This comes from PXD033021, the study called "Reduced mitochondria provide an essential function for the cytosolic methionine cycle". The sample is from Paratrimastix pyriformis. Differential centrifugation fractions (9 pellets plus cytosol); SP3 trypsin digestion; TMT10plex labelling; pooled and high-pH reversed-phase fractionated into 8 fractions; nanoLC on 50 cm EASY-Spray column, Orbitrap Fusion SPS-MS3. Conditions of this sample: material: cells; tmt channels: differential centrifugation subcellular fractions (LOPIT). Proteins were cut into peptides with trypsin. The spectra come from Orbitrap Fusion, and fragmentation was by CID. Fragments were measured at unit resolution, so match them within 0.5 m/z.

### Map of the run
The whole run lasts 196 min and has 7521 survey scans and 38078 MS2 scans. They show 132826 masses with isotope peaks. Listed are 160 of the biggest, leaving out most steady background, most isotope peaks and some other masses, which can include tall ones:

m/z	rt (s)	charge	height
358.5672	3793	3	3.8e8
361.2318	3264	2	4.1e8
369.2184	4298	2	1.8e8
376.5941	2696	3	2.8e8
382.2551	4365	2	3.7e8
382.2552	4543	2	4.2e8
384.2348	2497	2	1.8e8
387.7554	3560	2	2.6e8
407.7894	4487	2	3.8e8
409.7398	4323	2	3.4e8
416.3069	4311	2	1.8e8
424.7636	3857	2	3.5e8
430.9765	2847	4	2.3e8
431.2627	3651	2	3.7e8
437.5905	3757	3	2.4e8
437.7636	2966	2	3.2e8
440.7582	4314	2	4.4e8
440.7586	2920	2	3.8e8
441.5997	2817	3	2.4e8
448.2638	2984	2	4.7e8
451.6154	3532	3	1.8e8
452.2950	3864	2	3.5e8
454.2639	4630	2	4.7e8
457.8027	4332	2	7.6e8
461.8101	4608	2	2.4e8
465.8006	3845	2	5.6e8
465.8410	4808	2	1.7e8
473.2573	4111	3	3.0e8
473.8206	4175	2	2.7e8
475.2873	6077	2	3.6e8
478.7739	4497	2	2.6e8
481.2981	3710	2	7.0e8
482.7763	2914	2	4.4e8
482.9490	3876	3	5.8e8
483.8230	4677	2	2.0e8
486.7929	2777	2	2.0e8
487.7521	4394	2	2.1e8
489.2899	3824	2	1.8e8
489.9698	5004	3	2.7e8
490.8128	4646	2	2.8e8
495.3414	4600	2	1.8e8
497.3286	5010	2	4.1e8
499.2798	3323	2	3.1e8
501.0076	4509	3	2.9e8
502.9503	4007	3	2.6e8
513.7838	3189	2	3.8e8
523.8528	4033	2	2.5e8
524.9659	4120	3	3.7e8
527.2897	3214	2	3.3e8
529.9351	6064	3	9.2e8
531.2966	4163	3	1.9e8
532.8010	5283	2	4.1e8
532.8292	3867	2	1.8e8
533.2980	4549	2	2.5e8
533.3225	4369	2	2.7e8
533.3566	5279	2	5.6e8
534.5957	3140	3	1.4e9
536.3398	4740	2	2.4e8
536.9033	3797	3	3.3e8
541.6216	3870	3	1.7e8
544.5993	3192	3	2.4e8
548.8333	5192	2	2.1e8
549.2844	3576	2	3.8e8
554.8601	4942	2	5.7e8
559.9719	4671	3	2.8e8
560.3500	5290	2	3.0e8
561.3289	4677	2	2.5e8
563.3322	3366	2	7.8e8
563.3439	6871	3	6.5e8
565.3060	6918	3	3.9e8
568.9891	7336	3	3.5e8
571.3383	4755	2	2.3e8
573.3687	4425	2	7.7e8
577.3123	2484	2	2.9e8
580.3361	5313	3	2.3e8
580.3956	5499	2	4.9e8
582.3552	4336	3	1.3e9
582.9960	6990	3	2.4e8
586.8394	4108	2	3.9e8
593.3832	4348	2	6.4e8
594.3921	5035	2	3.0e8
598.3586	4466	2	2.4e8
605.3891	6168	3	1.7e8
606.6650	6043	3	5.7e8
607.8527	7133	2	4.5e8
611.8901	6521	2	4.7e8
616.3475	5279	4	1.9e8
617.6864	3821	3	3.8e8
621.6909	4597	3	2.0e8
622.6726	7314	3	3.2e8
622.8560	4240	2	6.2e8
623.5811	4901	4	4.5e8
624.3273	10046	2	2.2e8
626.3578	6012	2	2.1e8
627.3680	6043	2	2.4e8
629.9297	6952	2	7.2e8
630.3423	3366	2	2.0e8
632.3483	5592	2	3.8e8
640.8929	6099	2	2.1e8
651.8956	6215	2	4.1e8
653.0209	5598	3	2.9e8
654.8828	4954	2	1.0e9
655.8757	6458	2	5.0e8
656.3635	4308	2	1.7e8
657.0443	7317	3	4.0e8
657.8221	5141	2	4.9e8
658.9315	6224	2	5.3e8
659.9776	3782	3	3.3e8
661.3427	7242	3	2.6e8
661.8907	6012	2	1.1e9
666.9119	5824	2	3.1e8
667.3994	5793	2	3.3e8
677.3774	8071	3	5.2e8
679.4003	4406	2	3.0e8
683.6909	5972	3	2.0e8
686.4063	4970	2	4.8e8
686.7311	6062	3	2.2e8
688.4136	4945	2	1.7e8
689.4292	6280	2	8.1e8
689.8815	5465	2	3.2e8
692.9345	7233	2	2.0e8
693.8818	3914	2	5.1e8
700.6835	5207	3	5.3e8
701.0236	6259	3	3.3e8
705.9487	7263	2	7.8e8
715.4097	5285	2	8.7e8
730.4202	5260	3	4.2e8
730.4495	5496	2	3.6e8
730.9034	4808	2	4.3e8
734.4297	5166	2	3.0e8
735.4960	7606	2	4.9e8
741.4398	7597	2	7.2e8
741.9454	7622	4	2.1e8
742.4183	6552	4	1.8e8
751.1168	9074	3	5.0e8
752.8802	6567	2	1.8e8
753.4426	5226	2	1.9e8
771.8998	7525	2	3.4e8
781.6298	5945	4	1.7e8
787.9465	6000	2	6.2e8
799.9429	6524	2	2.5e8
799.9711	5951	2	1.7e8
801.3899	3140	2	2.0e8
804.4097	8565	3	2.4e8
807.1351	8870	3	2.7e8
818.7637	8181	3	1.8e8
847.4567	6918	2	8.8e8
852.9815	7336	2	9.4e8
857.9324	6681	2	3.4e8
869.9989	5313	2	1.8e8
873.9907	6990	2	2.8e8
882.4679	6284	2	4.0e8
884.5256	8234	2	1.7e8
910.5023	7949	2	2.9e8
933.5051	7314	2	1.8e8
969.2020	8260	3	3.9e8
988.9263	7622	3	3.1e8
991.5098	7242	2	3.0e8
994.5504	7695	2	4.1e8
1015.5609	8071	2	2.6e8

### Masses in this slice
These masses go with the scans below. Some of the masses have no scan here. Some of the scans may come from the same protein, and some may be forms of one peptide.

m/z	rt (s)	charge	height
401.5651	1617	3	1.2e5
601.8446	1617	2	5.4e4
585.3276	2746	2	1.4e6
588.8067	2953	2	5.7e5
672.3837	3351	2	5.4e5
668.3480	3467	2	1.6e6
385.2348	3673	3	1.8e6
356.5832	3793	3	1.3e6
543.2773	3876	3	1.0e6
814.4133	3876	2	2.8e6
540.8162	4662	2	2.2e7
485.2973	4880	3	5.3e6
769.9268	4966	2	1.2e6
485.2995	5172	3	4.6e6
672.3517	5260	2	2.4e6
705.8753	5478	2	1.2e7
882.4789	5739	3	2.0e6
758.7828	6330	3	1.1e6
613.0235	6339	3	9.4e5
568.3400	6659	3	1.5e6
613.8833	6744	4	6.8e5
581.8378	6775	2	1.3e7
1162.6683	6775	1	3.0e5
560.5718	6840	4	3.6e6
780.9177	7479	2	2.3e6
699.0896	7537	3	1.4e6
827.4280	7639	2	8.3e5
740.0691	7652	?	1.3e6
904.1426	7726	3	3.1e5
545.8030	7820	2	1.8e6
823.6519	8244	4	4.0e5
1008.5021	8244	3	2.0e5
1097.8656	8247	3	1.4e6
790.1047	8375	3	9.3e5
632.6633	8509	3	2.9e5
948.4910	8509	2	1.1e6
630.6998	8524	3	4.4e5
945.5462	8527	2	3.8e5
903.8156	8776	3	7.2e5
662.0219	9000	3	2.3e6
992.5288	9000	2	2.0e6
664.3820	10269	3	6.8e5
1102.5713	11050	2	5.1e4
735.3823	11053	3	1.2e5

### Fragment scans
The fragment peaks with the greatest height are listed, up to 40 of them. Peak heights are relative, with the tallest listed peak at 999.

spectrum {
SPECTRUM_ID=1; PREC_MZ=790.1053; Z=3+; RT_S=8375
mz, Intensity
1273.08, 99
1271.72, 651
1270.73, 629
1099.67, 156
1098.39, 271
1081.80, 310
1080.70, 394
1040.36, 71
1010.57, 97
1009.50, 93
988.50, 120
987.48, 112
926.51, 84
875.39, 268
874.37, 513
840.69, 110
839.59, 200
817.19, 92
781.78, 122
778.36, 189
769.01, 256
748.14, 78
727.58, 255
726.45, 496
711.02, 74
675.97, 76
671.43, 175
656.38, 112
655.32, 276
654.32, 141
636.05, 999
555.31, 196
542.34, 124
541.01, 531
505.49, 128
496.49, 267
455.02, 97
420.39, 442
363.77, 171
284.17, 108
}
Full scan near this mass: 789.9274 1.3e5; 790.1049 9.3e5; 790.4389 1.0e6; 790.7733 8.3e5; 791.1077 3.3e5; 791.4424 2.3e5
Peak identities:
y4: 555.31
y5: 654.32
y7: 874.37
y8: 987.48
y10: 1270.73
y10^2: 636.05
y11^2: 671.43
b3: 542.34
b4: 655.32
b5: 726.45
b5^2: 363.77
b6: 839.59
b6^2: 420.39
b7: 926.51
b12^2: 748.14
b17^2: 1040.36
b8-NH3: 1010.57
b9-H2O^2: 541.01
b4 iso1: 656.38
b5 iso1: 727.58
b6 iso1: 840.69
y7 iso1: 875.39
First choice: (+229.16)-QALLALSTAPWLGYVHQDR, probability 0.99
From: Pre-mRNA-splicing factor RSE1 (PAPYR_6125, A0ABQ8UH97)

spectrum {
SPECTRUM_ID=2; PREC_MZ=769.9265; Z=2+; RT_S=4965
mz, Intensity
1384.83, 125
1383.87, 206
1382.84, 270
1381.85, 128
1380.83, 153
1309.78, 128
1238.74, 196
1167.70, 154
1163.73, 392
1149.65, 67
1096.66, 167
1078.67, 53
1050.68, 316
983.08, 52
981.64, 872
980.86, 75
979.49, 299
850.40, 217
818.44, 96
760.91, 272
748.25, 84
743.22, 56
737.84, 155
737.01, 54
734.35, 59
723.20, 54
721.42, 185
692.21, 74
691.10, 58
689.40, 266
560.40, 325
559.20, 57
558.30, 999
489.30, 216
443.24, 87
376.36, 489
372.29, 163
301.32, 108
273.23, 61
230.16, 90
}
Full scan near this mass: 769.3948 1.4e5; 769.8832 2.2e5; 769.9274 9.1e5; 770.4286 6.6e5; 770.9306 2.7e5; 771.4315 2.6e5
Peak identities:
y1: 376.36
y2: 489.30
y3: 560.40
y4: 689.40
y5: 818.44
y6: 981.64
y7: 1096.66
y8: 1167.70
y9: 1238.74
b1: 301.32
b2: 372.29
b3: 443.24
b4: 558.30
b5: 721.42
b6: 850.40
b7: 979.49
b8: 1050.68
b9: 1163.73
y7-H2O: 1078.67
y8-H2O: 1149.65
a1: 273.23
precursor-H2O^2: 760.91
b4 iso1: 559.20
First choice: (+229.16)-AAADYEEAIK(+229.16), probability 0.99
From: Mrna cleavage factor complex component (PAPYR_10372, A0ABQ8U642)

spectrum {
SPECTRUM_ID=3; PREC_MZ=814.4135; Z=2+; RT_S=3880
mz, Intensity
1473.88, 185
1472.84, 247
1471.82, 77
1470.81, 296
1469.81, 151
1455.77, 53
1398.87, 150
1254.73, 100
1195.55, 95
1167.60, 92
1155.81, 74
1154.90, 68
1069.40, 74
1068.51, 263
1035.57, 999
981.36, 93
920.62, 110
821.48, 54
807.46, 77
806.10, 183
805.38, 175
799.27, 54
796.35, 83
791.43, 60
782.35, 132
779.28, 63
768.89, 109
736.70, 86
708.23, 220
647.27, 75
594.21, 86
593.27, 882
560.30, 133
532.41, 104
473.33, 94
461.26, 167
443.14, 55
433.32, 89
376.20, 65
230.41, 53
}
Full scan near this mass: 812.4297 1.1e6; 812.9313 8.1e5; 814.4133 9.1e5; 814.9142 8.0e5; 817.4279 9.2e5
Peak identities:
y1: 376.20
y3: 593.27
y4: 708.23
y5: 821.48
y6: 981.36
y7: 1068.51
y8: 1167.60
y9: 1254.73
b3: 461.26
b4: 560.30
b5: 647.27
b6: 807.46
b7: 920.62
b8: 1035.57
b9: 1195.55
b3-H2O: 443.14
a4: 532.41
a6: 779.28
y2 or a3: 433.32
precursor-H2O^2: 805.38
y3 iso1: 594.21
y7 iso1: 1069.40
First choice: (+229.16)-GSSVSC(+57.02)IDC(+57.02)GK(+229.16), probability 0.99
From: Cell growth-regulating nucleolar protein (PAPYR_3892, A0ABQ8UN06)

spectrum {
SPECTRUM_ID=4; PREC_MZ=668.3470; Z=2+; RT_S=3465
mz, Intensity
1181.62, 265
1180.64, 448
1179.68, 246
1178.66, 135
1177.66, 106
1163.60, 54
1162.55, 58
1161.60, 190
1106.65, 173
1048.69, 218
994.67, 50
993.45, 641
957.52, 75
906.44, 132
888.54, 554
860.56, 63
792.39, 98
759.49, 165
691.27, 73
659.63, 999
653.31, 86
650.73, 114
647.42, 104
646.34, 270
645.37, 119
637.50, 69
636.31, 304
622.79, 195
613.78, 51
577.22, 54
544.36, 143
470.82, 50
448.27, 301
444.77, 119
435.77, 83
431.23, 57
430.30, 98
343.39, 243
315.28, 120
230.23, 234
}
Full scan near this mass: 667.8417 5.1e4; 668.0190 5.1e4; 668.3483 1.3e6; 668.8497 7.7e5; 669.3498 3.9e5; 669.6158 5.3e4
Peak identities:
y3: 448.27
y4: 577.22
y5: 691.27
y6: 792.39
y7: 906.44
y8: 993.45
b1: 343.39
b2: 430.30
b3: 544.36
b4: 645.37
b5: 759.49
b6: 888.54
b8: 1161.60
y7-H2O^2: 444.77
a1: 315.28
a6: 860.56
precursor-H2O^2: 659.63
b8 iso1: 1162.55
First choice: (+229.16)-LSNTNEC(+57.02)LR, probability 0.99
From: CCR4-NOT transcription complex subunit 10 (PAPYR_8443, A0ABQ8UF71)

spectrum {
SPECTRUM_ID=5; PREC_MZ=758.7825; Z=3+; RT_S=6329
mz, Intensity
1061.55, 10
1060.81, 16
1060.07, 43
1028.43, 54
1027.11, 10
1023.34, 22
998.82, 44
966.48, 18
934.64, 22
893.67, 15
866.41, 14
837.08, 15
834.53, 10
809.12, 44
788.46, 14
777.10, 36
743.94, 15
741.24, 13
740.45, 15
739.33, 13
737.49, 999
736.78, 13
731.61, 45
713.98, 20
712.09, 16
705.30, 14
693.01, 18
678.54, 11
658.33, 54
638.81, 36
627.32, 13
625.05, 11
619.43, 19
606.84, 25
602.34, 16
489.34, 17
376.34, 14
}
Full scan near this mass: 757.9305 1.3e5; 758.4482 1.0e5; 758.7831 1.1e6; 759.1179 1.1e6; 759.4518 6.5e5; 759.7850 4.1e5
Peak identities:
y4: 731.61
y7: 998.82
y10^2: 809.12
b4: 658.33
First choice: (+229.16)-IAEDM(+15.99)NK(+229.16)PLGEILK(+229.16), probability 0.99
From: Pre-mRNA-splicing factor RSE1 (PAPYR_6125, A0ABQ8UH97)

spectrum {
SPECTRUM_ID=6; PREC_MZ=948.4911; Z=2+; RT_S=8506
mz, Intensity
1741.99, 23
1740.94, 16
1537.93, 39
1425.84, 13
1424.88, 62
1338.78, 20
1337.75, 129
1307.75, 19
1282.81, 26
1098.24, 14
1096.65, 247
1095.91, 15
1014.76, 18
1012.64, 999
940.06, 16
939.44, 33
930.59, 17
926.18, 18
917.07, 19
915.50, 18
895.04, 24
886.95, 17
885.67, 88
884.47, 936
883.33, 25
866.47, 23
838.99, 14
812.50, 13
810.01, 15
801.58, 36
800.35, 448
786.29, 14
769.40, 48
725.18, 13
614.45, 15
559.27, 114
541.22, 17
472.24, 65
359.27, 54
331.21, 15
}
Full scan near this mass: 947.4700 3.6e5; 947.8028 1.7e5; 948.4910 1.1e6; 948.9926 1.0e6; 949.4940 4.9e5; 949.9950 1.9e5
Peak identities:
y4: 614.45
y5: 800.35
y7: 1012.64
y10: 1337.75
y11: 1424.88
y12: 1537.93
b1: 359.27
b2: 472.24
b3: 559.27
b6: 884.47
b8: 1096.65
b9: 1282.81
b6-H2O: 866.47
precursor-H2O^2: 939.44
y10 iso1: 1338.78
y11 iso1: 1425.84
First choice: (+229.16)-ELSPLDPDWYYIR, probability 0.99
From: 40S ribosomal protein S19-1 (PAPYR_9405, A0ABQ8UC38)

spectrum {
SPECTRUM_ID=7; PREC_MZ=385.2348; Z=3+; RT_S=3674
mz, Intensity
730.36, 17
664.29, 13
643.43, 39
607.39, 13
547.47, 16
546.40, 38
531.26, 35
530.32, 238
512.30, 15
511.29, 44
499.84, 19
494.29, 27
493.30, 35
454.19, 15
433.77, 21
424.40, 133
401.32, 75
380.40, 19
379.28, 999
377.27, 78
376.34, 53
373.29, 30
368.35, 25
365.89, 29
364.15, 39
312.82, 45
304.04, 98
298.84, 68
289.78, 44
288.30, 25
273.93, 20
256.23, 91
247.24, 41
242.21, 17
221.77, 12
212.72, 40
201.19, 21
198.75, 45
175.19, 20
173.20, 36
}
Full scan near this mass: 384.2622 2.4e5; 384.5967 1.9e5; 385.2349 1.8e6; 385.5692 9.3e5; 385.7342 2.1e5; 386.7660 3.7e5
Peak identities:
y1: 175.19
y2: 288.30
y3: 401.32
y3^2: 201.19
y4: 530.32
y5: 643.43
y6^2: 365.89
b2: 424.40
b2^2: 212.72
b3: 511.29
b3^2: 256.23
b4^2: 312.82
b5^2: 377.27
b6^2: 433.77
b3-H2O: 493.30
b4-H2O^2: 304.04
precursor-H2O^3: 379.28
y4 iso1: 531.26
First choice: (+229.16)-GHSLELLR, probability 0.99
From: Pre-mRNA-splicing factor RSE1 (PAPYR_6125, A0ABQ8UH97)

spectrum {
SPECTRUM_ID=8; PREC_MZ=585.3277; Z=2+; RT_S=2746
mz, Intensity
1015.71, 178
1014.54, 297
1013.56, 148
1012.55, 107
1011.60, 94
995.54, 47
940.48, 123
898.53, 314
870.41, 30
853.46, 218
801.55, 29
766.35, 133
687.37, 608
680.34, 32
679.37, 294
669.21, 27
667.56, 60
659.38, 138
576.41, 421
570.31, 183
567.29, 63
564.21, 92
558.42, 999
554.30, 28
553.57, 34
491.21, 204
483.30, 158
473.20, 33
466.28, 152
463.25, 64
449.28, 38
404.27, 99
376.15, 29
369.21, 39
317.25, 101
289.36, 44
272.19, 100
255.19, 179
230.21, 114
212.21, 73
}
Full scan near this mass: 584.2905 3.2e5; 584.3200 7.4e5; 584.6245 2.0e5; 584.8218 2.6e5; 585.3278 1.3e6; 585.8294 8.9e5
Peak identities:
y2: 272.19
y4: 483.30
y6: 679.37
y7: 766.35
y8: 853.46
b1: 317.25
b2: 404.27
b3: 491.21
b5: 687.37
b7: 898.53
b8: 995.54
y2-NH3: 255.19
y3-NH3: 369.21
y4-NH3: 466.28
b3-H2O: 473.20
b4-H2O: 570.31
a1: 289.36
a2: 376.15
a3: 463.25
a5: 659.38
a7: 870.41
precursor-H2O^2: 576.41
y6 iso1: 680.34
First choice: (+229.16)-SSSPVPNPR, probability 0.99
From: CCR4-NOT transcription complex subunit 10 (PAPYR_8443, A0ABQ8UF71)

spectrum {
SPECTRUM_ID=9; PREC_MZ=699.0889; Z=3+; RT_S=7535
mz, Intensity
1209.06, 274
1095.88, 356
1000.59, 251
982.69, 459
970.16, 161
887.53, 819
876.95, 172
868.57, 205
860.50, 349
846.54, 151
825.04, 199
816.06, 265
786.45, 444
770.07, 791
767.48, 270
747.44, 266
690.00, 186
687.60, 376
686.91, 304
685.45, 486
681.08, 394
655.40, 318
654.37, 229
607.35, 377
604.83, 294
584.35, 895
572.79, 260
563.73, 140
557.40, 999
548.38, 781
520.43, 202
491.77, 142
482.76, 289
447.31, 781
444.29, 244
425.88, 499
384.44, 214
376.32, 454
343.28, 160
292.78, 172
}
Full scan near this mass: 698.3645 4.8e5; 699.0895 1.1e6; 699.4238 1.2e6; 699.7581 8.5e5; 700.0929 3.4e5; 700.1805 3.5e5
Peak identities:
y1: 376.32
y2: 447.31
y3: 584.35
y3^2: 292.78
y4: 685.45
y5: 786.45
y6: 887.53
y7: 1000.59
y12^2: 770.07
y14^2: 876.95
b1: 343.28
b4: 654.37
b5: 767.48
b5^2: 384.44
b6: 868.57
b7: 982.69
b7^2: 491.77
b8^2: 548.38
b9^2: 604.83
b10^2: 655.40
b13^2: 825.04
b14^2: 860.50
b7-H2O^2: 482.76
b12-H2O^2: 747.44
b13-H2O^2: 816.06
b3 or y8^2: 557.40
First choice: (+229.16)-LVDPLTNLITTTHAK(+229.16), probability 0.99
From: AP-3 complex subunit delta (PAPYR_1973, A0ABQ9YMM5)

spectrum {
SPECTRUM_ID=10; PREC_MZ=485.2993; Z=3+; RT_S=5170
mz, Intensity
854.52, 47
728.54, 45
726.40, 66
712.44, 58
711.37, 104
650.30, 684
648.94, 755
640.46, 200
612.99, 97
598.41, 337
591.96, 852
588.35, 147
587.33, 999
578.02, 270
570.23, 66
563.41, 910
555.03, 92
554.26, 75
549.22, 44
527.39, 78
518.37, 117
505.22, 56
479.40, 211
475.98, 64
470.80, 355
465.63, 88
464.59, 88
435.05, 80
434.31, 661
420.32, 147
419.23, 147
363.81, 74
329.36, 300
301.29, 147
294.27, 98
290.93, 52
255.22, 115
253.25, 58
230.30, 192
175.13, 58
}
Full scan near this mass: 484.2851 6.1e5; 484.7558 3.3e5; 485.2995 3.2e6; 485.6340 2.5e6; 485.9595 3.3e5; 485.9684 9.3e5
Peak identities:
y1: 175.13
y3: 419.23
y5: 587.33
y5^2: 294.27
y8^2: 464.59
y10^2: 563.41
b1: 329.36
b3: 527.39
b4: 598.41
b5: 711.37
b6^2: 434.31
b8^2: 518.37
b9^2: 591.96
b10^2: 640.46
y6-NH3: 726.40
y10-H2O^2: 554.26
a1: 301.29
precursor-H2O^3: 479.40
y5 iso1: 588.35
b5 iso1: 712.44
First choice: (+229.16)-VPTALRPAFPR, probability 0.99
From: AP-3 complex subunit delta (PAPYR_1973, A0ABQ9YMM5)

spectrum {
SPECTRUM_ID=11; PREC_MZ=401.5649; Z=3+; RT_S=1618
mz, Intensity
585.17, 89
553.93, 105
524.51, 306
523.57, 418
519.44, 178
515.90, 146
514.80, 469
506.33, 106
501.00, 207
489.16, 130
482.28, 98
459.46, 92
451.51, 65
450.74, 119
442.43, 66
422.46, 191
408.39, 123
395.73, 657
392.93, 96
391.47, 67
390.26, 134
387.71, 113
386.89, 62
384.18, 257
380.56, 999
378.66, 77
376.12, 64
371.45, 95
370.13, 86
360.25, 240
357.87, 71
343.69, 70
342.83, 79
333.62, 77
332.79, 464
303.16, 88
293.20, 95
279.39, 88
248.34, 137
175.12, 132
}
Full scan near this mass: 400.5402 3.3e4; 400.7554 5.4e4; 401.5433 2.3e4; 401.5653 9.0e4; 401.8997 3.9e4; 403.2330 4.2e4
Peak identities:
y1: 175.12
y2: 303.16
y3: 360.25
y4: 489.16
b4^2: 357.87
b5^2: 422.46
b6^2: 450.74
b7^2: 514.80
b2-NH3: 482.28
precursor-H2O^3: 395.73
First choice: (+229.16)-RLSQEGQR, probability 0.95
From: 40S ribosomal protein S19-1 (PAPYR_9405, A0ABQ8UC38)

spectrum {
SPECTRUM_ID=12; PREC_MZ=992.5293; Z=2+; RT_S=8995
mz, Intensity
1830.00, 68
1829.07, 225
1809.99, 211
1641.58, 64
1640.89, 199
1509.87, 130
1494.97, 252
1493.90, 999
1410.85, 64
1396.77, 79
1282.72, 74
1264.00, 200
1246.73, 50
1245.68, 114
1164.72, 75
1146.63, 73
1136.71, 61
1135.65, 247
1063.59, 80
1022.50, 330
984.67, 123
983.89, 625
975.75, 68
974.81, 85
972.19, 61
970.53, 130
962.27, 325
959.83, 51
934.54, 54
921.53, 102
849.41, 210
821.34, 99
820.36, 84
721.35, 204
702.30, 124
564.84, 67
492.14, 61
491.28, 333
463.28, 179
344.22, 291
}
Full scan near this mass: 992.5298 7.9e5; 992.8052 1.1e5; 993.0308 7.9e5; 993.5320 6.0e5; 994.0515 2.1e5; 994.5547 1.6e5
Peak identities:
y6: 721.35
y7: 820.36
y8: 921.53
y9: 1022.50
y10: 1135.65
y11: 1282.72
y12: 1396.77
y13: 1493.90
y14: 1640.89
b1: 344.22
b2: 491.28
b4: 702.30
b5: 849.41
b7: 1063.59
b8: 1164.72
b10: 1410.85
b11: 1509.87
b14: 1809.99
b8-H2O: 1146.63
b9-H2O: 1245.68
a2: 463.28
a6: 934.54
y14^2 or a5: 821.34
precursor-H2O^2: 983.89
b2 iso1: 492.14
y13 iso1: 1494.97
First choice: (+229.16)-NFPNFITTVFVQGDR, probability 0.99
From: Pre-mRNA-splicing factor RSE1 (PAPYR_6125, A0ABQ8UH97)

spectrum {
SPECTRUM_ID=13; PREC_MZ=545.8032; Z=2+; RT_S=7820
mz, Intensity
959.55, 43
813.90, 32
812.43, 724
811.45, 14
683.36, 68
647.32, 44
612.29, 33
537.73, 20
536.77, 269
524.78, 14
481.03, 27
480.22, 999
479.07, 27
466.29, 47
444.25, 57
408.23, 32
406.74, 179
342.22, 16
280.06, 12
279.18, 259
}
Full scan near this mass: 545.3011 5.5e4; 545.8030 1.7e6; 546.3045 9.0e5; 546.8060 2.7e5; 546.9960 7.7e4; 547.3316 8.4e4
Peak identities:
y2: 279.18
y3: 408.23
y6: 647.32
b2: 444.25
b4: 612.29
b5: 683.36
b6: 812.43
b7: 959.55
precursor-H2O^2: 536.77
First choice: (+229.16)-DVPAAEFI, probability 0.99
From: 40S ribosomal protein S19-1 (PAPYR_9405, A0ABQ8UC38)

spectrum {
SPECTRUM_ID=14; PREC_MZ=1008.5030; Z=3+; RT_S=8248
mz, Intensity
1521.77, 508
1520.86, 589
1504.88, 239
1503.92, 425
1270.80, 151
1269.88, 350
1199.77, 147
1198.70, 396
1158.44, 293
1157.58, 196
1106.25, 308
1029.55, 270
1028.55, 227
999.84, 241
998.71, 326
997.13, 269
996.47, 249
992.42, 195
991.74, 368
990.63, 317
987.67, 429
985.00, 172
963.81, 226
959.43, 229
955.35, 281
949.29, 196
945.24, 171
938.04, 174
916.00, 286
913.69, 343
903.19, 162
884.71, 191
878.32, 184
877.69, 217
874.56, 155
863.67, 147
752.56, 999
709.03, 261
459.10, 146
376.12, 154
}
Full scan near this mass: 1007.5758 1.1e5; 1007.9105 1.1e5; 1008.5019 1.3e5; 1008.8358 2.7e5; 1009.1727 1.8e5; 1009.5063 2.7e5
Peak identities:
y8: 884.71
y9: 998.71
y11: 1198.70
y12: 1269.88
y14: 1503.92
y14^2: 752.56
b7: 1028.55
b11: 1520.86
b13^2: 878.32
b14^2: 913.69
b15^2: 949.29
b18^2: 1106.25
b8 or y21^2: 1157.58
y9 iso1: 999.84
y11 iso1: 1199.77
y12 iso1: 1270.80
y14 iso1: 1504.88
b11 iso1: 1521.77
First choice: (+229.16)-TC(+57.02)GYGFIEFSEPHAAENAIQLLNGR, probability 0.90
From: Nuclear and cytoplasmic polyadenylated RNA-binding protein Pub1 (PAPYR_3358, A0ABQ8UME3)

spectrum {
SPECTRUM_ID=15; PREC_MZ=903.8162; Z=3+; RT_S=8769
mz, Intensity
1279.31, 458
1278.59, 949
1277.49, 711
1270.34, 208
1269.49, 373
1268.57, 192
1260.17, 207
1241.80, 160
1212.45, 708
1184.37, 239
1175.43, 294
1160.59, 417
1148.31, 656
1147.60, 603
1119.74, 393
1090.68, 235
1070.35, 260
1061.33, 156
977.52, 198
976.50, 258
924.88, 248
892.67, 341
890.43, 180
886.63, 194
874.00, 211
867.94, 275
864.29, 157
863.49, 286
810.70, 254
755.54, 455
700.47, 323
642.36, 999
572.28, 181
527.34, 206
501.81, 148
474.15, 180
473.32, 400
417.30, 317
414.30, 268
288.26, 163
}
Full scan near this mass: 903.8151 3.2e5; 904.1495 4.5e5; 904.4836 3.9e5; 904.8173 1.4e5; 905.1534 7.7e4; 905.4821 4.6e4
Peak identities:
y2: 288.26
y3: 417.30
y6^2: 501.81
y11^2: 810.70
y12^2: 867.94
b2: 473.32
b3: 572.28
b4: 700.47
b5: 863.49
b6: 976.50
b7: 1090.68
b15^2: 1147.60
b17^2: 1268.57
y8-H2O: 1241.80
b8-NH3: 1160.59
b6 iso1: 977.52
First choice: (+229.16)-NEVQYINSC(+57.02)IQEIK(+229.16)DELR, probability 0.99
From: AP-3 complex subunit delta (PAPYR_1973, A0ABQ9YMM5)

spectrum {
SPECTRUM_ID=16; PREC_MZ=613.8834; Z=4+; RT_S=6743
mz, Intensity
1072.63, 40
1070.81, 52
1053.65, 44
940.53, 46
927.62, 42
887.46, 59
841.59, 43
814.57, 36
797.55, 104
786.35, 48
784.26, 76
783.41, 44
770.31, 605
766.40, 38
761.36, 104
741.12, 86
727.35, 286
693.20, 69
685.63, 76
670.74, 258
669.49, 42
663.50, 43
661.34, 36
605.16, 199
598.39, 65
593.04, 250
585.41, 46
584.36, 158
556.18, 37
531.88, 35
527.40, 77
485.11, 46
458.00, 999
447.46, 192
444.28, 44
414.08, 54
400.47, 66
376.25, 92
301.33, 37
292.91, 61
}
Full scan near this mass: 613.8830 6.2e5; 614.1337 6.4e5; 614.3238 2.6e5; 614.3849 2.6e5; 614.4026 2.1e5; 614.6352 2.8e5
Relative to scan 9, this peptide measures about 357.26 Da heavier. The peaks in common include that scan's y1, y2, y3, y3^2, y5, y6 and y12^2. Moved by the same mass, divided by the ion's charge: that scan's b7^2 to 670.74 (b8^2 here), b8^2 to 727.35 (b9^2 here), b9^2 to 783.41 (b10^2 here).
Peak identities:
y1: 376.25
y2: 447.46
y3: 584.36
y3^2: 292.91
y5: 786.35
y6: 887.46
y12^2: 770.31
b3^2: 400.47
b4^2: 458.00
b8^2: 670.74
b9^2: 727.35
b10^2: 783.41
y12-H2O^2 or y12-NH3^2: 761.36
y3 iso1: 585.41
First choice: (+229.16)-K(+229.16)LVDPLTNLITTTHAK(+229.16), probability 0.99
From: AP-3 complex subunit delta (PAPYR_1973, A0ABQ9YMM5)

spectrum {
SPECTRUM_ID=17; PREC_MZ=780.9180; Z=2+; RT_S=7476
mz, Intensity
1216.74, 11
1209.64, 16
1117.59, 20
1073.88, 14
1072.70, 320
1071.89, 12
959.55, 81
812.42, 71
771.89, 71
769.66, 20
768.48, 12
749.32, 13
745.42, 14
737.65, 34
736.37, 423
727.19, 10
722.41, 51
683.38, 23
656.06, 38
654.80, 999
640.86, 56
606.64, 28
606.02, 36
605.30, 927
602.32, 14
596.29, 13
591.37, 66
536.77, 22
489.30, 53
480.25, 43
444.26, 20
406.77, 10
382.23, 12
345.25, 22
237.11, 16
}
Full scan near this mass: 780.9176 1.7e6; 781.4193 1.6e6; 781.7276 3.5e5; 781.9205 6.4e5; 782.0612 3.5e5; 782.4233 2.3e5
Compared with scan 13, the neutral mass is about 470.23 Da heavier. Recurring here: that scan's b2, b5, b6 and b7. Moved by the same mass: scan 13's y6 to 1117.59 (y10 here).
Peak identities:
y4: 489.30
y5: 602.32
y10: 1117.59
b1: 345.25
b2: 444.26
b5: 683.38
b6: 812.42
b7: 959.55
b8: 1072.70
b9: 1209.64
b9^2: 605.30
b10^2: 654.80
b11^2: 736.37
precursor-H2O^2: 771.89
b8 iso1: 1073.88
First choice: (+229.16)-DVPAAEFIHVYA, probability 0.99
From: 40S ribosomal protein S19-1 (PAPYR_9405, A0ABQ8UC38)

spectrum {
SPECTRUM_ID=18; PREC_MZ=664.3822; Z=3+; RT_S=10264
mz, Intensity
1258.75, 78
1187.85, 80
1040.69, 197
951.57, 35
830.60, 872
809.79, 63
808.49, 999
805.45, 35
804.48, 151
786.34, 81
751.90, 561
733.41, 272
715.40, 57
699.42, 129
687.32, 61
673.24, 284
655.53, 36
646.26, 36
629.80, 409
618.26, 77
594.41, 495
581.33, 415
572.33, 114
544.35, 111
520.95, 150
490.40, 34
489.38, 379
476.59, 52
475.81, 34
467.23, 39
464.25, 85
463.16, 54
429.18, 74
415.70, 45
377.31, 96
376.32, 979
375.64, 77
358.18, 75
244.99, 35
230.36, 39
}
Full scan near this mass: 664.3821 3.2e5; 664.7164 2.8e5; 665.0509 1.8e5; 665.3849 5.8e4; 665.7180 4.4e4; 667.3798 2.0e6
Peak identities:
y1: 376.32
y2: 489.38
y4: 733.41
y5: 804.48
y6: 951.57
y6^2: 476.59
y8^2: 581.33
b5: 699.42
b6: 830.60
b7^2: 464.25
b8: 1040.69
b8^2: 520.95
b9: 1187.85
b9^2: 594.41
b10: 1258.75
b10^2: 629.80
b11^2: 687.32
b12^2: 751.90
b13^2: 808.49
y4-H2O: 715.40
y8-H2O^2: 572.33
y1 iso1: 377.31
y2 iso1: 490.40
y5 iso1: 805.45
First choice: (+229.16)-GLADLMPLFADELK(+229.16), probability 0.99
From: AP-3 complex subunit delta (PAPYR_1973, A0ABQ9YMM5)

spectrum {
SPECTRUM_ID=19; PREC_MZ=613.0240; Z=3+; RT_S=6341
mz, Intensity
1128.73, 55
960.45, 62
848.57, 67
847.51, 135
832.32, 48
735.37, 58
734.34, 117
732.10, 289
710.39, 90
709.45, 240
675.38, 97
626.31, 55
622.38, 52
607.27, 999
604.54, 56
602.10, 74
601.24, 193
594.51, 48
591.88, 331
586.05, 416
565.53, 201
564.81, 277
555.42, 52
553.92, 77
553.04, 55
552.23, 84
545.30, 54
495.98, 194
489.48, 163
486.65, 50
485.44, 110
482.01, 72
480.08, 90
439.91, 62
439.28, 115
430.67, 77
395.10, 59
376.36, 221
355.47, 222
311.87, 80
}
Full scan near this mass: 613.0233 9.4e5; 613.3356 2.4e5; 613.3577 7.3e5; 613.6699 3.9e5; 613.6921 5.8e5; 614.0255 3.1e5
Peak identities:
y6: 734.34
y7: 847.51
y8: 960.45
y10: 1128.73
y10^2: 564.81
b3: 485.44
b4: 622.38
b4^2: 311.87
b5: 709.45
b5^2: 355.47
b7^2: 439.28
b8^2: 495.98
b9^2: 552.23
b14^2: 832.32
b4-H2O: 604.54
a4: 594.51
precursor-H2O^3: 607.27
b5 iso1: 710.39
y6 iso1: 735.37
y7 iso1: 848.57
First choice: (+229.16)-IAAHSPAILDM(+15.99)ALLR, probability 0.99
From: AP-3 complex subunit delta (PAPYR_1973, A0ABQ9YMM5)

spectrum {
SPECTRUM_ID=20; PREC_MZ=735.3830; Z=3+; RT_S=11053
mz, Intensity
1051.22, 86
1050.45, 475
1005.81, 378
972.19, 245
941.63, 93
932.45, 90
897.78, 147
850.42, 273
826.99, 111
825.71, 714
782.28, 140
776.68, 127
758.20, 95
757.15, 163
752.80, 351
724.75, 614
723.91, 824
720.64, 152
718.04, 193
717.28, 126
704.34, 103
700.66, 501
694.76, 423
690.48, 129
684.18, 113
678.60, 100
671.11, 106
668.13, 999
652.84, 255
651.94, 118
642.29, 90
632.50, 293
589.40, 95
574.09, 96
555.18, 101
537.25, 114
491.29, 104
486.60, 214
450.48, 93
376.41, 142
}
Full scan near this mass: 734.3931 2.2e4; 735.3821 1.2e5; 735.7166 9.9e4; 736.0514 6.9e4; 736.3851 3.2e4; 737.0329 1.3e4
Peak identities:
y6: 555.18
y7: 642.29
y8: 757.15
b3: 589.40
b4: 690.48
b9^2: 632.50
b10^2: 668.13
b12^2: 782.28
b13^2: 825.71
b15^2: 897.78
b18^2: 1050.45
y6-H2O: 537.25
b17-H2O^2: 1005.81
y8 iso1: 758.20
First choice: (+229.16)-FVLTPLAYEALDSGSSFAS, probability 0.90
From: Pre-mRNA-splicing factor RSE1 (PAPYR_6125, A0ABQ8UH97)

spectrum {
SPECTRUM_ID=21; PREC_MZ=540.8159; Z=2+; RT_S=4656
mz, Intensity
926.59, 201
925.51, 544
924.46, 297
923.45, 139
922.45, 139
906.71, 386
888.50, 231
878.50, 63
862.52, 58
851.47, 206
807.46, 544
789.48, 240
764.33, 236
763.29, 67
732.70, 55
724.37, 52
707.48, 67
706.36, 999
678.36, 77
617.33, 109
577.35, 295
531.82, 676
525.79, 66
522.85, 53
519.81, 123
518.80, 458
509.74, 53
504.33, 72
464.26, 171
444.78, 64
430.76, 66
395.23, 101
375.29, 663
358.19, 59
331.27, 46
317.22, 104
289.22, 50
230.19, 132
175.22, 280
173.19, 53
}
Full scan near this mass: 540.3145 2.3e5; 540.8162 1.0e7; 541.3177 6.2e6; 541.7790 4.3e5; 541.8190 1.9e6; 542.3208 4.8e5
Peak identities:
y1: 175.22
y3: 375.29
y4: 504.33
y5: 617.33
y6: 764.33
b1: 317.22
b2: 464.26
b3: 577.35
b4: 706.36
b6: 906.71
y3-NH3: 358.19
b6-H2O: 888.50
a1: 289.22
a4: 678.36
a6: 878.50
precursor-H2O^2: 531.82
b4 iso1: 707.48
First choice: (+229.16)-SFIELSR, probability 0.85
From: DNA-binding transcriptional repressor/NMN adenylyltransferase NadR (PAPYR_592, A0ABQ9YMN1)

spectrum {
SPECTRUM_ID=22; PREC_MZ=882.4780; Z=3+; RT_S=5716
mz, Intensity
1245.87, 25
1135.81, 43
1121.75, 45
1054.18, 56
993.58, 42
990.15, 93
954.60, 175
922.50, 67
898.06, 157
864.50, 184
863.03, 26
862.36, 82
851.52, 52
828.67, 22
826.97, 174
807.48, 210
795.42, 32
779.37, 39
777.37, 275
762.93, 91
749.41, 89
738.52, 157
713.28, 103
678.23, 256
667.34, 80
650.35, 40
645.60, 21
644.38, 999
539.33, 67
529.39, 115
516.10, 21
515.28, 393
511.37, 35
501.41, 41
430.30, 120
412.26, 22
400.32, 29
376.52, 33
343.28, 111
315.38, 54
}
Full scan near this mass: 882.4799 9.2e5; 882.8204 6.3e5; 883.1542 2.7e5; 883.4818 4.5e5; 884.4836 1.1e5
Peak identities:
y2: 539.33
y3: 667.34
y4: 738.52
y5: 851.52
y6: 922.50
y7: 993.58
y8: 1121.75
b10^2: 678.23
b11^2: 713.28
b12^2: 762.93
b13^2: 826.97
b14^2: 862.36
b15^2: 898.06
b16^2: 954.60
b17^2: 990.15
b18^2: 1054.18
b19^2: 1135.81
y3-NH3: 650.35
First choice: (+229.16)-NTRPEAEQQAAVQAALAQYK(+229.16), probability 0.90
From: CCR4-NOT transcription complex subunit 10 (PAPYR_8443, A0ABQ8UF71)

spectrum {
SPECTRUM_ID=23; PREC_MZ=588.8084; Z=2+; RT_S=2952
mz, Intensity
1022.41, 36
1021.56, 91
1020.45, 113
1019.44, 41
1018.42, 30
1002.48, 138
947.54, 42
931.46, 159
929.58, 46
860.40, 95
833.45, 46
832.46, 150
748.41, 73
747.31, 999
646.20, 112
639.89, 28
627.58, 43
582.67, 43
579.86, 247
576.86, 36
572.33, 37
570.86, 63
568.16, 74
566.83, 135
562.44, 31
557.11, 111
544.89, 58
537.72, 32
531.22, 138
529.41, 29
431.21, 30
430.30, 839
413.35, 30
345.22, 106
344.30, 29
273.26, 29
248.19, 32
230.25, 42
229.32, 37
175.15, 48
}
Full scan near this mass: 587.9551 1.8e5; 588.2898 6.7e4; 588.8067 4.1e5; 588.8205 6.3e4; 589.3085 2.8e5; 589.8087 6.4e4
Peak identities:
y1: 175.15
y4: 430.30
y5^2: 273.26
y6: 646.20
y8: 832.46
b1: 345.22
b3: 531.22
b5: 747.31
b6: 860.40
b7: 931.46
b8: 1002.48
precursor-H2O^2: 579.86
y4 iso1: 431.21
b5 iso1: 748.41
y8 iso1: 833.45
First choice: (+229.16)-DGETDLAAR, probability 0.99
From: General stress protein FMN-binding split barrel domain-containing protein (PAPYR_4205, A0ABQ8UKS6)

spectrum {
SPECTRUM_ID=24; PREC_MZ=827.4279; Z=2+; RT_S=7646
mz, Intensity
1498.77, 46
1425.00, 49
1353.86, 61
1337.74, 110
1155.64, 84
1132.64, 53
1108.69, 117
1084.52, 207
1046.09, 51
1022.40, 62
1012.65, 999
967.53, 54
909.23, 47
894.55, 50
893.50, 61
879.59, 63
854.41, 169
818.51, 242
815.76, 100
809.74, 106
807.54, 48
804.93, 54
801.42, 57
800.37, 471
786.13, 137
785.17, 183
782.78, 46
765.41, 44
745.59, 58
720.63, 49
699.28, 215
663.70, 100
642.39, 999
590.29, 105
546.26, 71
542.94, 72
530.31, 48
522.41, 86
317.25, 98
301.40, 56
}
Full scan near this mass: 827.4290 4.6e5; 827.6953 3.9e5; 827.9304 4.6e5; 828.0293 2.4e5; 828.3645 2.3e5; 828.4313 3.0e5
Peak identities:
y5: 800.37
y7: 1012.65
y10: 1337.74
b1: 317.25
b4: 642.39
b6: 854.41
b7-H2O: 1022.40
precursor-H2O^2: 818.51
y5 iso1: 801.42
First choice: (+229.16)-SPLDPDWYYIR, probability 0.45
From: 40S ribosomal protein S19-1 (PAPYR_9405, A0ABQ8UC38), if the peptide is right

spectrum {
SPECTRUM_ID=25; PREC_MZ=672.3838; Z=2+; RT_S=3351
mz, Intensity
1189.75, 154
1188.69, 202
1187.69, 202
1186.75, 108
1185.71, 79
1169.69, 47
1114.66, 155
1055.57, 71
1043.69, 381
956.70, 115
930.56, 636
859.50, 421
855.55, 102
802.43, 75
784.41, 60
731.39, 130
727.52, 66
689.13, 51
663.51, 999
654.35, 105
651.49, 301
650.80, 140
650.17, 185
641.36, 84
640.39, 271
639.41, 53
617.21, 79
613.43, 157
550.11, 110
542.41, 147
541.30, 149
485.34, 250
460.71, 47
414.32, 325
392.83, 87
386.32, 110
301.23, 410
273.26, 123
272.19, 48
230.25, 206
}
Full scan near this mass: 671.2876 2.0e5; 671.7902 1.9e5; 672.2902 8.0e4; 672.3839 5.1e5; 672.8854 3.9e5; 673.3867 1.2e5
Peak identities:
y8: 731.39
y9: 802.43
y10: 859.50
y11: 930.56
y12: 1043.69
b1: 301.23
b2: 414.32
b3: 485.34
b4: 542.41
b5: 613.43
b6: 727.52
b8: 855.55
b9: 956.70
b10: 1055.57
b12: 1169.69
y3-NH3: 272.19
y9-H2O^2: 392.83
a1: 273.26
a2: 386.32
precursor-H2O^2: 663.51
First choice: (+229.16)-AIAGANGATVGGR, probability 0.99
From: Nuclear and cytoplasmic polyadenylated RNA-binding protein Pub1 (PAPYR_3358, A0ABQ8UME3)

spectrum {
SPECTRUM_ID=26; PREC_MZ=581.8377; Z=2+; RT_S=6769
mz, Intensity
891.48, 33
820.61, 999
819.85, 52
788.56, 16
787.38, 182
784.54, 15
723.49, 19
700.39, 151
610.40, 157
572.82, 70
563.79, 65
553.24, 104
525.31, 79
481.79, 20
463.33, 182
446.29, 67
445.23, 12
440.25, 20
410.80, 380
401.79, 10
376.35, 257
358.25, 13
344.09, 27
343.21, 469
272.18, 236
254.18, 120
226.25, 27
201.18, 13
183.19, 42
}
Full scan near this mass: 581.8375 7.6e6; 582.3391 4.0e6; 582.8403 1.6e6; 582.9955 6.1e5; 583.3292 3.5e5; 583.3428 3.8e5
Peak identities:
y1: 376.35
y2: 463.33
y3: 610.40
y4: 723.49
y5: 820.61
y5^2: 410.80
y6: 891.48
y7^2: 481.79
b2: 201.18
b3: 272.18
b4: 343.21
b5: 440.25
b6: 553.24
b7: 700.39
b8: 787.38
y1-H2O: 358.25
b2-H2O: 183.19
b3-H2O: 254.18
precursor-H2O^2: 572.82
b8 iso1: 788.56
First choice: (+42.01)-ASAAPIFSK(+229.16), probability 0.99
From: AP-3 complex subunit delta (PAPYR_1973, A0ABQ9YMM5)

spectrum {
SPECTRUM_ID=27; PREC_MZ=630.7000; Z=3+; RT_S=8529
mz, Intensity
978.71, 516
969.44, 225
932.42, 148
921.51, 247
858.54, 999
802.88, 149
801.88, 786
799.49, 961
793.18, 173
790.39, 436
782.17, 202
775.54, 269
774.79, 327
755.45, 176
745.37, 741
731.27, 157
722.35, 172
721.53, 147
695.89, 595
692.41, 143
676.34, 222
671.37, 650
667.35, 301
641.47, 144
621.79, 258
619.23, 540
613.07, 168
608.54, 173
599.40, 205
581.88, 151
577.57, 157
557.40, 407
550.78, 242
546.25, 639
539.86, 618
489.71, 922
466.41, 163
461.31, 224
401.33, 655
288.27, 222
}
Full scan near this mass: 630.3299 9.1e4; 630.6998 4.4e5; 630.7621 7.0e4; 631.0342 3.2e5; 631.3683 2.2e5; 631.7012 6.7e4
Peak identities:
y2: 288.27
y3: 401.33
y5: 557.40
y6: 671.37
y7: 799.49
y9: 969.44
y10^2: 550.78
y13^2: 731.27
b4: 676.34
b5: 790.39
b6: 921.51
b7: 978.71
b7^2: 489.71
b8^2: 546.25
b10^2: 667.35
b11^2: 695.89
b12^2: 745.37
b13^2: 801.88
b14^2: 858.54
b13-H2O^2: 793.18
First choice: (+229.16)-SLFVNMGLQNGVLLR, probability 0.99
From: Pre-mRNA-splicing factor RSE1 (PAPYR_6125, A0ABQ8UH97)

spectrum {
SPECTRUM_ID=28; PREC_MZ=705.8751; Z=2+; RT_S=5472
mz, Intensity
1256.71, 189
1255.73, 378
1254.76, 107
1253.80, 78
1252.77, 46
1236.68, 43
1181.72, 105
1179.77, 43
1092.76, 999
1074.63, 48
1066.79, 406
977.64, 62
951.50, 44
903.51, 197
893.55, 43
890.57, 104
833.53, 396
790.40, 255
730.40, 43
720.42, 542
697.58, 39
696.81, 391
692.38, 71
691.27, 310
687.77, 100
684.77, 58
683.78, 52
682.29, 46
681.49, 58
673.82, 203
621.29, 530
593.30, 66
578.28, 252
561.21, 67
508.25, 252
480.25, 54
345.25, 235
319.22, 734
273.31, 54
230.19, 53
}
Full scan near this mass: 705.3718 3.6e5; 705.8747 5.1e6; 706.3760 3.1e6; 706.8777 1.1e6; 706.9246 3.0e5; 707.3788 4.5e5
Peak identities:
y3: 319.22
y6: 578.28
y7: 691.27
y8: 790.40
y9: 903.51
y10: 1066.79
b1: 345.25
b2: 508.25
b3: 621.29
b4: 720.42
b5: 833.53
b6: 890.57
b7: 977.64
b8: 1092.76
b9: 1179.77
b10: 1236.68
y6-NH3: 561.21
b8-H2O: 1074.63
a2: 480.25
a3: 593.30
precursor-H2O^2: 696.81
First choice: (+229.16)-DYLVIGSDSGR, probability 0.99
From: Pre-mRNA-splicing factor RSE1 (PAPYR_6125, A0ABQ8UH97)

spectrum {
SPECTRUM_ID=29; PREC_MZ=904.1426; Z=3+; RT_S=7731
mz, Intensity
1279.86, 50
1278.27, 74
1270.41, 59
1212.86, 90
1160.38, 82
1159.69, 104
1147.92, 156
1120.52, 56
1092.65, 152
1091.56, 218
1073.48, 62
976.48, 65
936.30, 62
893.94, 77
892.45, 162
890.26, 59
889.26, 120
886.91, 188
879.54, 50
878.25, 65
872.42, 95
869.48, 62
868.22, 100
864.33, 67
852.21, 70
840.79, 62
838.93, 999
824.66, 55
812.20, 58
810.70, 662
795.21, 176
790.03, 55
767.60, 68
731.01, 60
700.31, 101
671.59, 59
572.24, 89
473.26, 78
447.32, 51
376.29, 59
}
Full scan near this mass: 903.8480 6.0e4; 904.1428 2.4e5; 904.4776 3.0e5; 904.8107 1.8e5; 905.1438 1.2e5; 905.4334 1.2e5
Compared with scan 15, the neutral mass is about 0.98 Da heavier. Recurring here: that scan's b2, b3, b4, b6, b15^2, y11^2 and y12^2.
Peak identities:
y11^2: 810.70
y12^2: 868.22
b2: 473.26
b3: 572.24
b4: 700.31
b6: 976.48
b7: 1091.56
b15^2: 1147.92
y5-NH3: 872.42
b7-H2O: 1073.48
b7 iso1: 1092.65
First choice: (+229.16)-NEVQYIN(+0.98)SC(+57.02)IQEIK(+229.16)DELR, probability 0.80; (+229.16)-NEVQYINSC(+57.02)IQ(+0.98)EIK(+229.16)DELR, probability 0.05
Positional isomers that this scan does not fully resolve.
From: AP-3 complex subunit delta (PAPYR_1973, A0ABQ9YMM5)

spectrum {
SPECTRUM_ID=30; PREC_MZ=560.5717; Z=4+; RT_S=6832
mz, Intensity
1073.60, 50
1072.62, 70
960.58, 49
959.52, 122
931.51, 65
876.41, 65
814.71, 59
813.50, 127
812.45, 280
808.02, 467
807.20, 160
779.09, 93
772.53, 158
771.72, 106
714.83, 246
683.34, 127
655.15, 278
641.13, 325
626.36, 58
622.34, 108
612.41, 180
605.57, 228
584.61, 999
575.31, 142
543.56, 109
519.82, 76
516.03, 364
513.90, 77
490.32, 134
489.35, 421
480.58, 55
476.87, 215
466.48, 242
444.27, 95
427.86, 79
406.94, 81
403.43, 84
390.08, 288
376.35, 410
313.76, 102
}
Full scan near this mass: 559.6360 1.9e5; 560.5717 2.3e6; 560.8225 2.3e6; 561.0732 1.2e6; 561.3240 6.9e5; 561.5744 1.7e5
Relative to scan 17, this peptide measures about 678.44 Da heavier. Shared peaks include that scan's b2, b5, b6, b7, b8, b9^2 and b10^2.
Peak identities:
y1: 376.35
y2: 489.35
y3: 626.36
y3^2: 313.76
y6^2: 466.48
y7^2: 516.03
y8^2: 584.61
y8^3: 390.08
y9^2: 641.13
y9^3: 427.86
y10^2: 714.83
y10^3: 476.87
y11^2: 779.09
y11^3: 519.82
y12^3: 543.56
b2: 444.27
b4: 612.41
b5: 683.34
b6: 812.45
b6^2: 406.94
b7: 959.52
b8: 1072.62
b9^2: 605.57
b10^2: 655.15
b14^2: 876.41
b15^3: 622.34
y2 iso1: 490.32
b6 iso1: 813.50
b7 iso1: 960.58
b8 iso1: 1073.60
First choice: (+229.16)-DVPAAEFIHVYAAHLK(+229.16), probability 0.99
From: 40S ribosomal protein S19-1 (PAPYR_9405, A0ABQ8UC38)

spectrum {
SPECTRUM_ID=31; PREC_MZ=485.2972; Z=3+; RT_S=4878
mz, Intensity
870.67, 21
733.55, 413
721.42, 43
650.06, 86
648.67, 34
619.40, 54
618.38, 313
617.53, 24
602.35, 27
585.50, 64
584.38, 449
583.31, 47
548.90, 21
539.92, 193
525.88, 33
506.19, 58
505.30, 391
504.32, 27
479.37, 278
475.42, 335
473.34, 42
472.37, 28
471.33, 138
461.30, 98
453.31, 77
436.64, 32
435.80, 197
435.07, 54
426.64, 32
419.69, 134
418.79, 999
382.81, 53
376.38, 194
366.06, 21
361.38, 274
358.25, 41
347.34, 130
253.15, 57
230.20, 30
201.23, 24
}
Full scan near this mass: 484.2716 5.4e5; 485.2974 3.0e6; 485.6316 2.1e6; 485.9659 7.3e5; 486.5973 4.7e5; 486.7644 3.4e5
Peak identities:
y1: 376.38
y2: 505.30
y2^2: 253.15
y3: 618.38
y4: 733.55
y5^2: 435.80
y7^2: 548.90
b2: 471.33
b3: 584.38
b4: 721.42
b4^2: 361.38
b5^2: 418.79
b6^2: 475.42
b2-H2O: 453.31
b7^2 or y7-H2O^2: 539.92
precursor-H2O^3: 479.37
b2 iso1: 472.37
y2 iso1: 506.19
b3 iso1: 585.50
y3 iso1: 619.40
First choice: (+229.16)-QILHDLEK(+229.16), probability 0.99
From: 40S ribosomal protein S19-1 (PAPYR_9405, A0ABQ8UC38)

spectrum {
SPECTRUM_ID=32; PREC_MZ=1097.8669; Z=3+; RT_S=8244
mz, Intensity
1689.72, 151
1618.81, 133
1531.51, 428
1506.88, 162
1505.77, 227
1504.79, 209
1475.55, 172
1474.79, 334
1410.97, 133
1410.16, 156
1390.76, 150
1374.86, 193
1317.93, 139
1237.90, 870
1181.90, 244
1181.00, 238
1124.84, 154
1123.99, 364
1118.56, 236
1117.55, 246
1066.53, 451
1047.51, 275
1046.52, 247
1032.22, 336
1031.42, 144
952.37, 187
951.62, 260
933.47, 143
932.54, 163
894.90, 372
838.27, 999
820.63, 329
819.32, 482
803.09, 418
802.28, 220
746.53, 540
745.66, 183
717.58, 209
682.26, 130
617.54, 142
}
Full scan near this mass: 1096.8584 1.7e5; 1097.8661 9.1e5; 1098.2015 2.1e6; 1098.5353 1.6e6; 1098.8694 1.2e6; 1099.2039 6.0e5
Peak identities:
y7: 819.32
y8: 932.54
y9: 1046.52
y10: 1117.55
y12: 1390.76
y13: 1504.79
b8^2: 617.54
b9^2: 682.26
b10^2: 717.58
b13^2: 838.27
b14^2: 894.90
b15^2: 951.62
b16^2: 1031.42
b18^2: 1123.99
b19^2: 1181.00
b23^2: 1410.16
y7-NH3 or b12^2: 802.28
y13 iso1: 1505.77
First choice: (+229.16)-DFQSHNQFEAGLALNC(+57.02)LANIC(+57.02)NAELGR, probability 0.99
From: AP-3 complex subunit delta (PAPYR_1973, A0ABQ9YMM5)

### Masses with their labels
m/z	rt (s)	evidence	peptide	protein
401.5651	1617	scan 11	(+229.16)-RLSQEGQR	40S ribosomal protein S19-1 (A0ABQ8UC38)
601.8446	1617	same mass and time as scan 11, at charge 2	(+229.16)-RLSQEGQR	40S ribosomal protein S19-1 (A0ABQ8UC38)
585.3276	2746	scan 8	(+229.16)-SSSPVPNPR	CCR4-NOT transcription complex subunit 10 (A0ABQ8UF71)
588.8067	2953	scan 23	(+229.16)-DGETDLAAR	General stress protein FMN-binding split barrel domain-containing protein (A0ABQ8UKS6)
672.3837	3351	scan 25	(+229.16)-AIAGANGATVGGR	Nuclear and cytoplasmic polyadenylated RNA-binding protein Pub1 (A0ABQ8UME3)
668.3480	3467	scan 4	(+229.16)-LSNTNEC(+57.02)LR	CCR4-NOT transcription complex subunit 10 (A0ABQ8UF71)
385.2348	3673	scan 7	(+229.16)-GHSLELLR	Pre-mRNA-splicing factor RSE1 (A0ABQ8UH97)
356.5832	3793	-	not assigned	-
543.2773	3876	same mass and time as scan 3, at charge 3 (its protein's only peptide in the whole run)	(+229.16)-GSSVSC(+57.02)IDC(+57.02)GK(+229.16)	Cell growth-regulating nucleolar protein (A0ABQ8UN06) (rests on one peptide)
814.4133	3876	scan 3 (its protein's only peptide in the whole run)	(+229.16)-GSSVSC(+57.02)IDC(+57.02)GK(+229.16)	Cell growth-regulating nucleolar protein (A0ABQ8UN06) (rests on one peptide)
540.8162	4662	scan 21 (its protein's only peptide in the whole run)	(+229.16)-SFIELSR	DNA-binding transcriptional repressor/NMN adenylyltransferase NadR (A0ABQ9YMN1) (rests on one peptide)
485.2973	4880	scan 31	(+229.16)-QILHDLEK(+229.16)	40S ribosomal protein S19-1 (A0ABQ8UC38)
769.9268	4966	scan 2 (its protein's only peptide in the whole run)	(+229.16)-AAADYEEAIK(+229.16)	Mrna cleavage factor complex component (A0ABQ8U642) (rests on one peptide)
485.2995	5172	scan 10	(+229.16)-VPTALRPAFPR	AP-3 complex subunit delta (A0ABQ9YMM5)
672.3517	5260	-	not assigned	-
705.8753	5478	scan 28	(+229.16)-DYLVIGSDSGR	Pre-mRNA-splicing factor RSE1 (A0ABQ8UH97)
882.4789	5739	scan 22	(+229.16)-NTRPEAEQQAAVQAALAQYK(+229.16)	CCR4-NOT transcription complex subunit 10 (A0ABQ8UF71)
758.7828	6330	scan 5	(+229.16)-IAEDM(+15.99)NK(+229.16)PLGEILK(+229.16)	Pre-mRNA-splicing factor RSE1 (A0ABQ8UH97)
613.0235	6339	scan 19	(+229.16)-IAAHSPAILDM(+15.99)ALLR	AP-3 complex subunit delta (A0ABQ9YMM5)
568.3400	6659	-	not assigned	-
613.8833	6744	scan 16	(+229.16)-K(+229.16)LVDPLTNLITTTHAK(+229.16)	AP-3 complex subunit delta (A0ABQ9YMM5)
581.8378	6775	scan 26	(+42.01)-ASAAPIFSK(+229.16)	AP-3 complex subunit delta (A0ABQ9YMM5)
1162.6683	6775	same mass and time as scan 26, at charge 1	(+42.01)-ASAAPIFSK(+229.16)	AP-3 complex subunit delta (A0ABQ9YMM5)
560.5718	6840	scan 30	(+229.16)-DVPAAEFIHVYAAHLK(+229.16)	40S ribosomal protein S19-1 (A0ABQ8UC38)
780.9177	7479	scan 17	(+229.16)-DVPAAEFIHVYA	40S ribosomal protein S19-1 (A0ABQ8UC38)
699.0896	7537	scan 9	(+229.16)-LVDPLTNLITTTHAK(+229.16)	AP-3 complex subunit delta (A0ABQ9YMM5)
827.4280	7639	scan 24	(+229.16)-SPLDPDWYYIR (only a guess)	40S ribosomal protein S19-1 (A0ABQ8UC38), if the peptide is right
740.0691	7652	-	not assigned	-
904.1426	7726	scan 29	(+229.16)-NEVQYIN(+0.98)SC(+57.02)IQEIK(+229.16)DELR (site uncertain)	AP-3 complex subunit delta (A0ABQ9YMM5)
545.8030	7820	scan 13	(+229.16)-DVPAAEFI	40S ribosomal protein S19-1 (A0ABQ8UC38)
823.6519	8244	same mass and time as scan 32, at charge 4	(+229.16)-DFQSHNQFEAGLALNC(+57.02)LANIC(+57.02)NAELGR	AP-3 complex subunit delta (A0ABQ9YMM5)
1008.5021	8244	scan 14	(+229.16)-TC(+57.02)GYGFIEFSEPHAAENAIQLLNGR	Nuclear and cytoplasmic polyadenylated RNA-binding protein Pub1 (A0ABQ8UME3)
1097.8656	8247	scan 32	(+229.16)-DFQSHNQFEAGLALNC(+57.02)LANIC(+57.02)NAELGR	AP-3 complex subunit delta (A0ABQ9YMM5)
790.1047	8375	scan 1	(+229.16)-QALLALSTAPWLGYVHQDR	Pre-mRNA-splicing factor RSE1 (A0ABQ8UH97)
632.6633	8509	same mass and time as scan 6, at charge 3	(+229.16)-ELSPLDPDWYYIR	40S ribosomal protein S19-1 (A0ABQ8UC38)
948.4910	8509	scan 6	(+229.16)-ELSPLDPDWYYIR	40S ribosomal protein S19-1 (A0ABQ8UC38)
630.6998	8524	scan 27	(+229.16)-SLFVNMGLQNGVLLR	Pre-mRNA-splicing factor RSE1 (A0ABQ8UH97)
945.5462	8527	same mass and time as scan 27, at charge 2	(+229.16)-SLFVNMGLQNGVLLR	Pre-mRNA-splicing factor RSE1 (A0ABQ8UH97)
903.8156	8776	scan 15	(+229.16)-NEVQYINSC(+57.02)IQEIK(+229.16)DELR	AP-3 complex subunit delta (A0ABQ9YMM5)
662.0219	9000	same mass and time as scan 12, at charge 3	(+229.16)-NFPNFITTVFVQGDR	Pre-mRNA-splicing factor RSE1 (A0ABQ8UH97)
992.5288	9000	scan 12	(+229.16)-NFPNFITTVFVQGDR	Pre-mRNA-splicing factor RSE1 (A0ABQ8UH97)
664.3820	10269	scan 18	(+229.16)-GLADLMPLFADELK(+229.16)	AP-3 complex subunit delta (A0ABQ9YMM5)
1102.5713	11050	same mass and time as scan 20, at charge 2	(+229.16)-FVLTPLAYEALDSGSSFAS	Pre-mRNA-splicing factor RSE1 (A0ABQ8UH97)
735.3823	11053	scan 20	(+229.16)-FVLTPLAYEALDSGSSFAS	Pre-mRNA-splicing factor RSE1 (A0ABQ8UH97)

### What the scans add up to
- Scans 1, 5, 7, 12, 20, 27 and 28: 7 peptides of Pre-mRNA-splicing factor RSE1 (PAPYR_6125, A0ABQ8UH97). These scans cover residues 38-45, 78-88, 696-710, 744-781, 991-1005 and 1146-1159 of its 1169 residues.
- Scans 4, 8 and 22: 3 peptides of CCR4-NOT transcription complex subunit 10 (PAPYR_8443, A0ABQ8UF71). These scans cover residues 410-418, 569-577 and 693-712 of its 923 residues.
- Scans 6, 11, 13, 17, 30 and 31: 6 peptides of 40S ribosomal protein S19-1 (PAPYR_9405, A0ABQ8UC38). These scans cover residues 18-33, 54-66, 112-119 and 131-138 of its 182 residues. Scan 24 may belong here too.
- Scans 9, 10, 15, 16, 18, 19, 26, 29 and 32: 8 peptides of AP-3 complex subunit delta (PAPYR_1973, A0ABQ9YMM5). These scans cover residues 2-10, 25-42, 145-171, 203-213, 286-301, 554-568 and 751-764 of its 915 residues.
- Scans 14 and 25: 2 peptides of Nuclear and cytoplasmic polyadenylated RNA-binding protein Pub1 (PAPYR_3358, A0ABQ8UME3). These scans cover residues 55-79 and 289-301 of its 773 residues.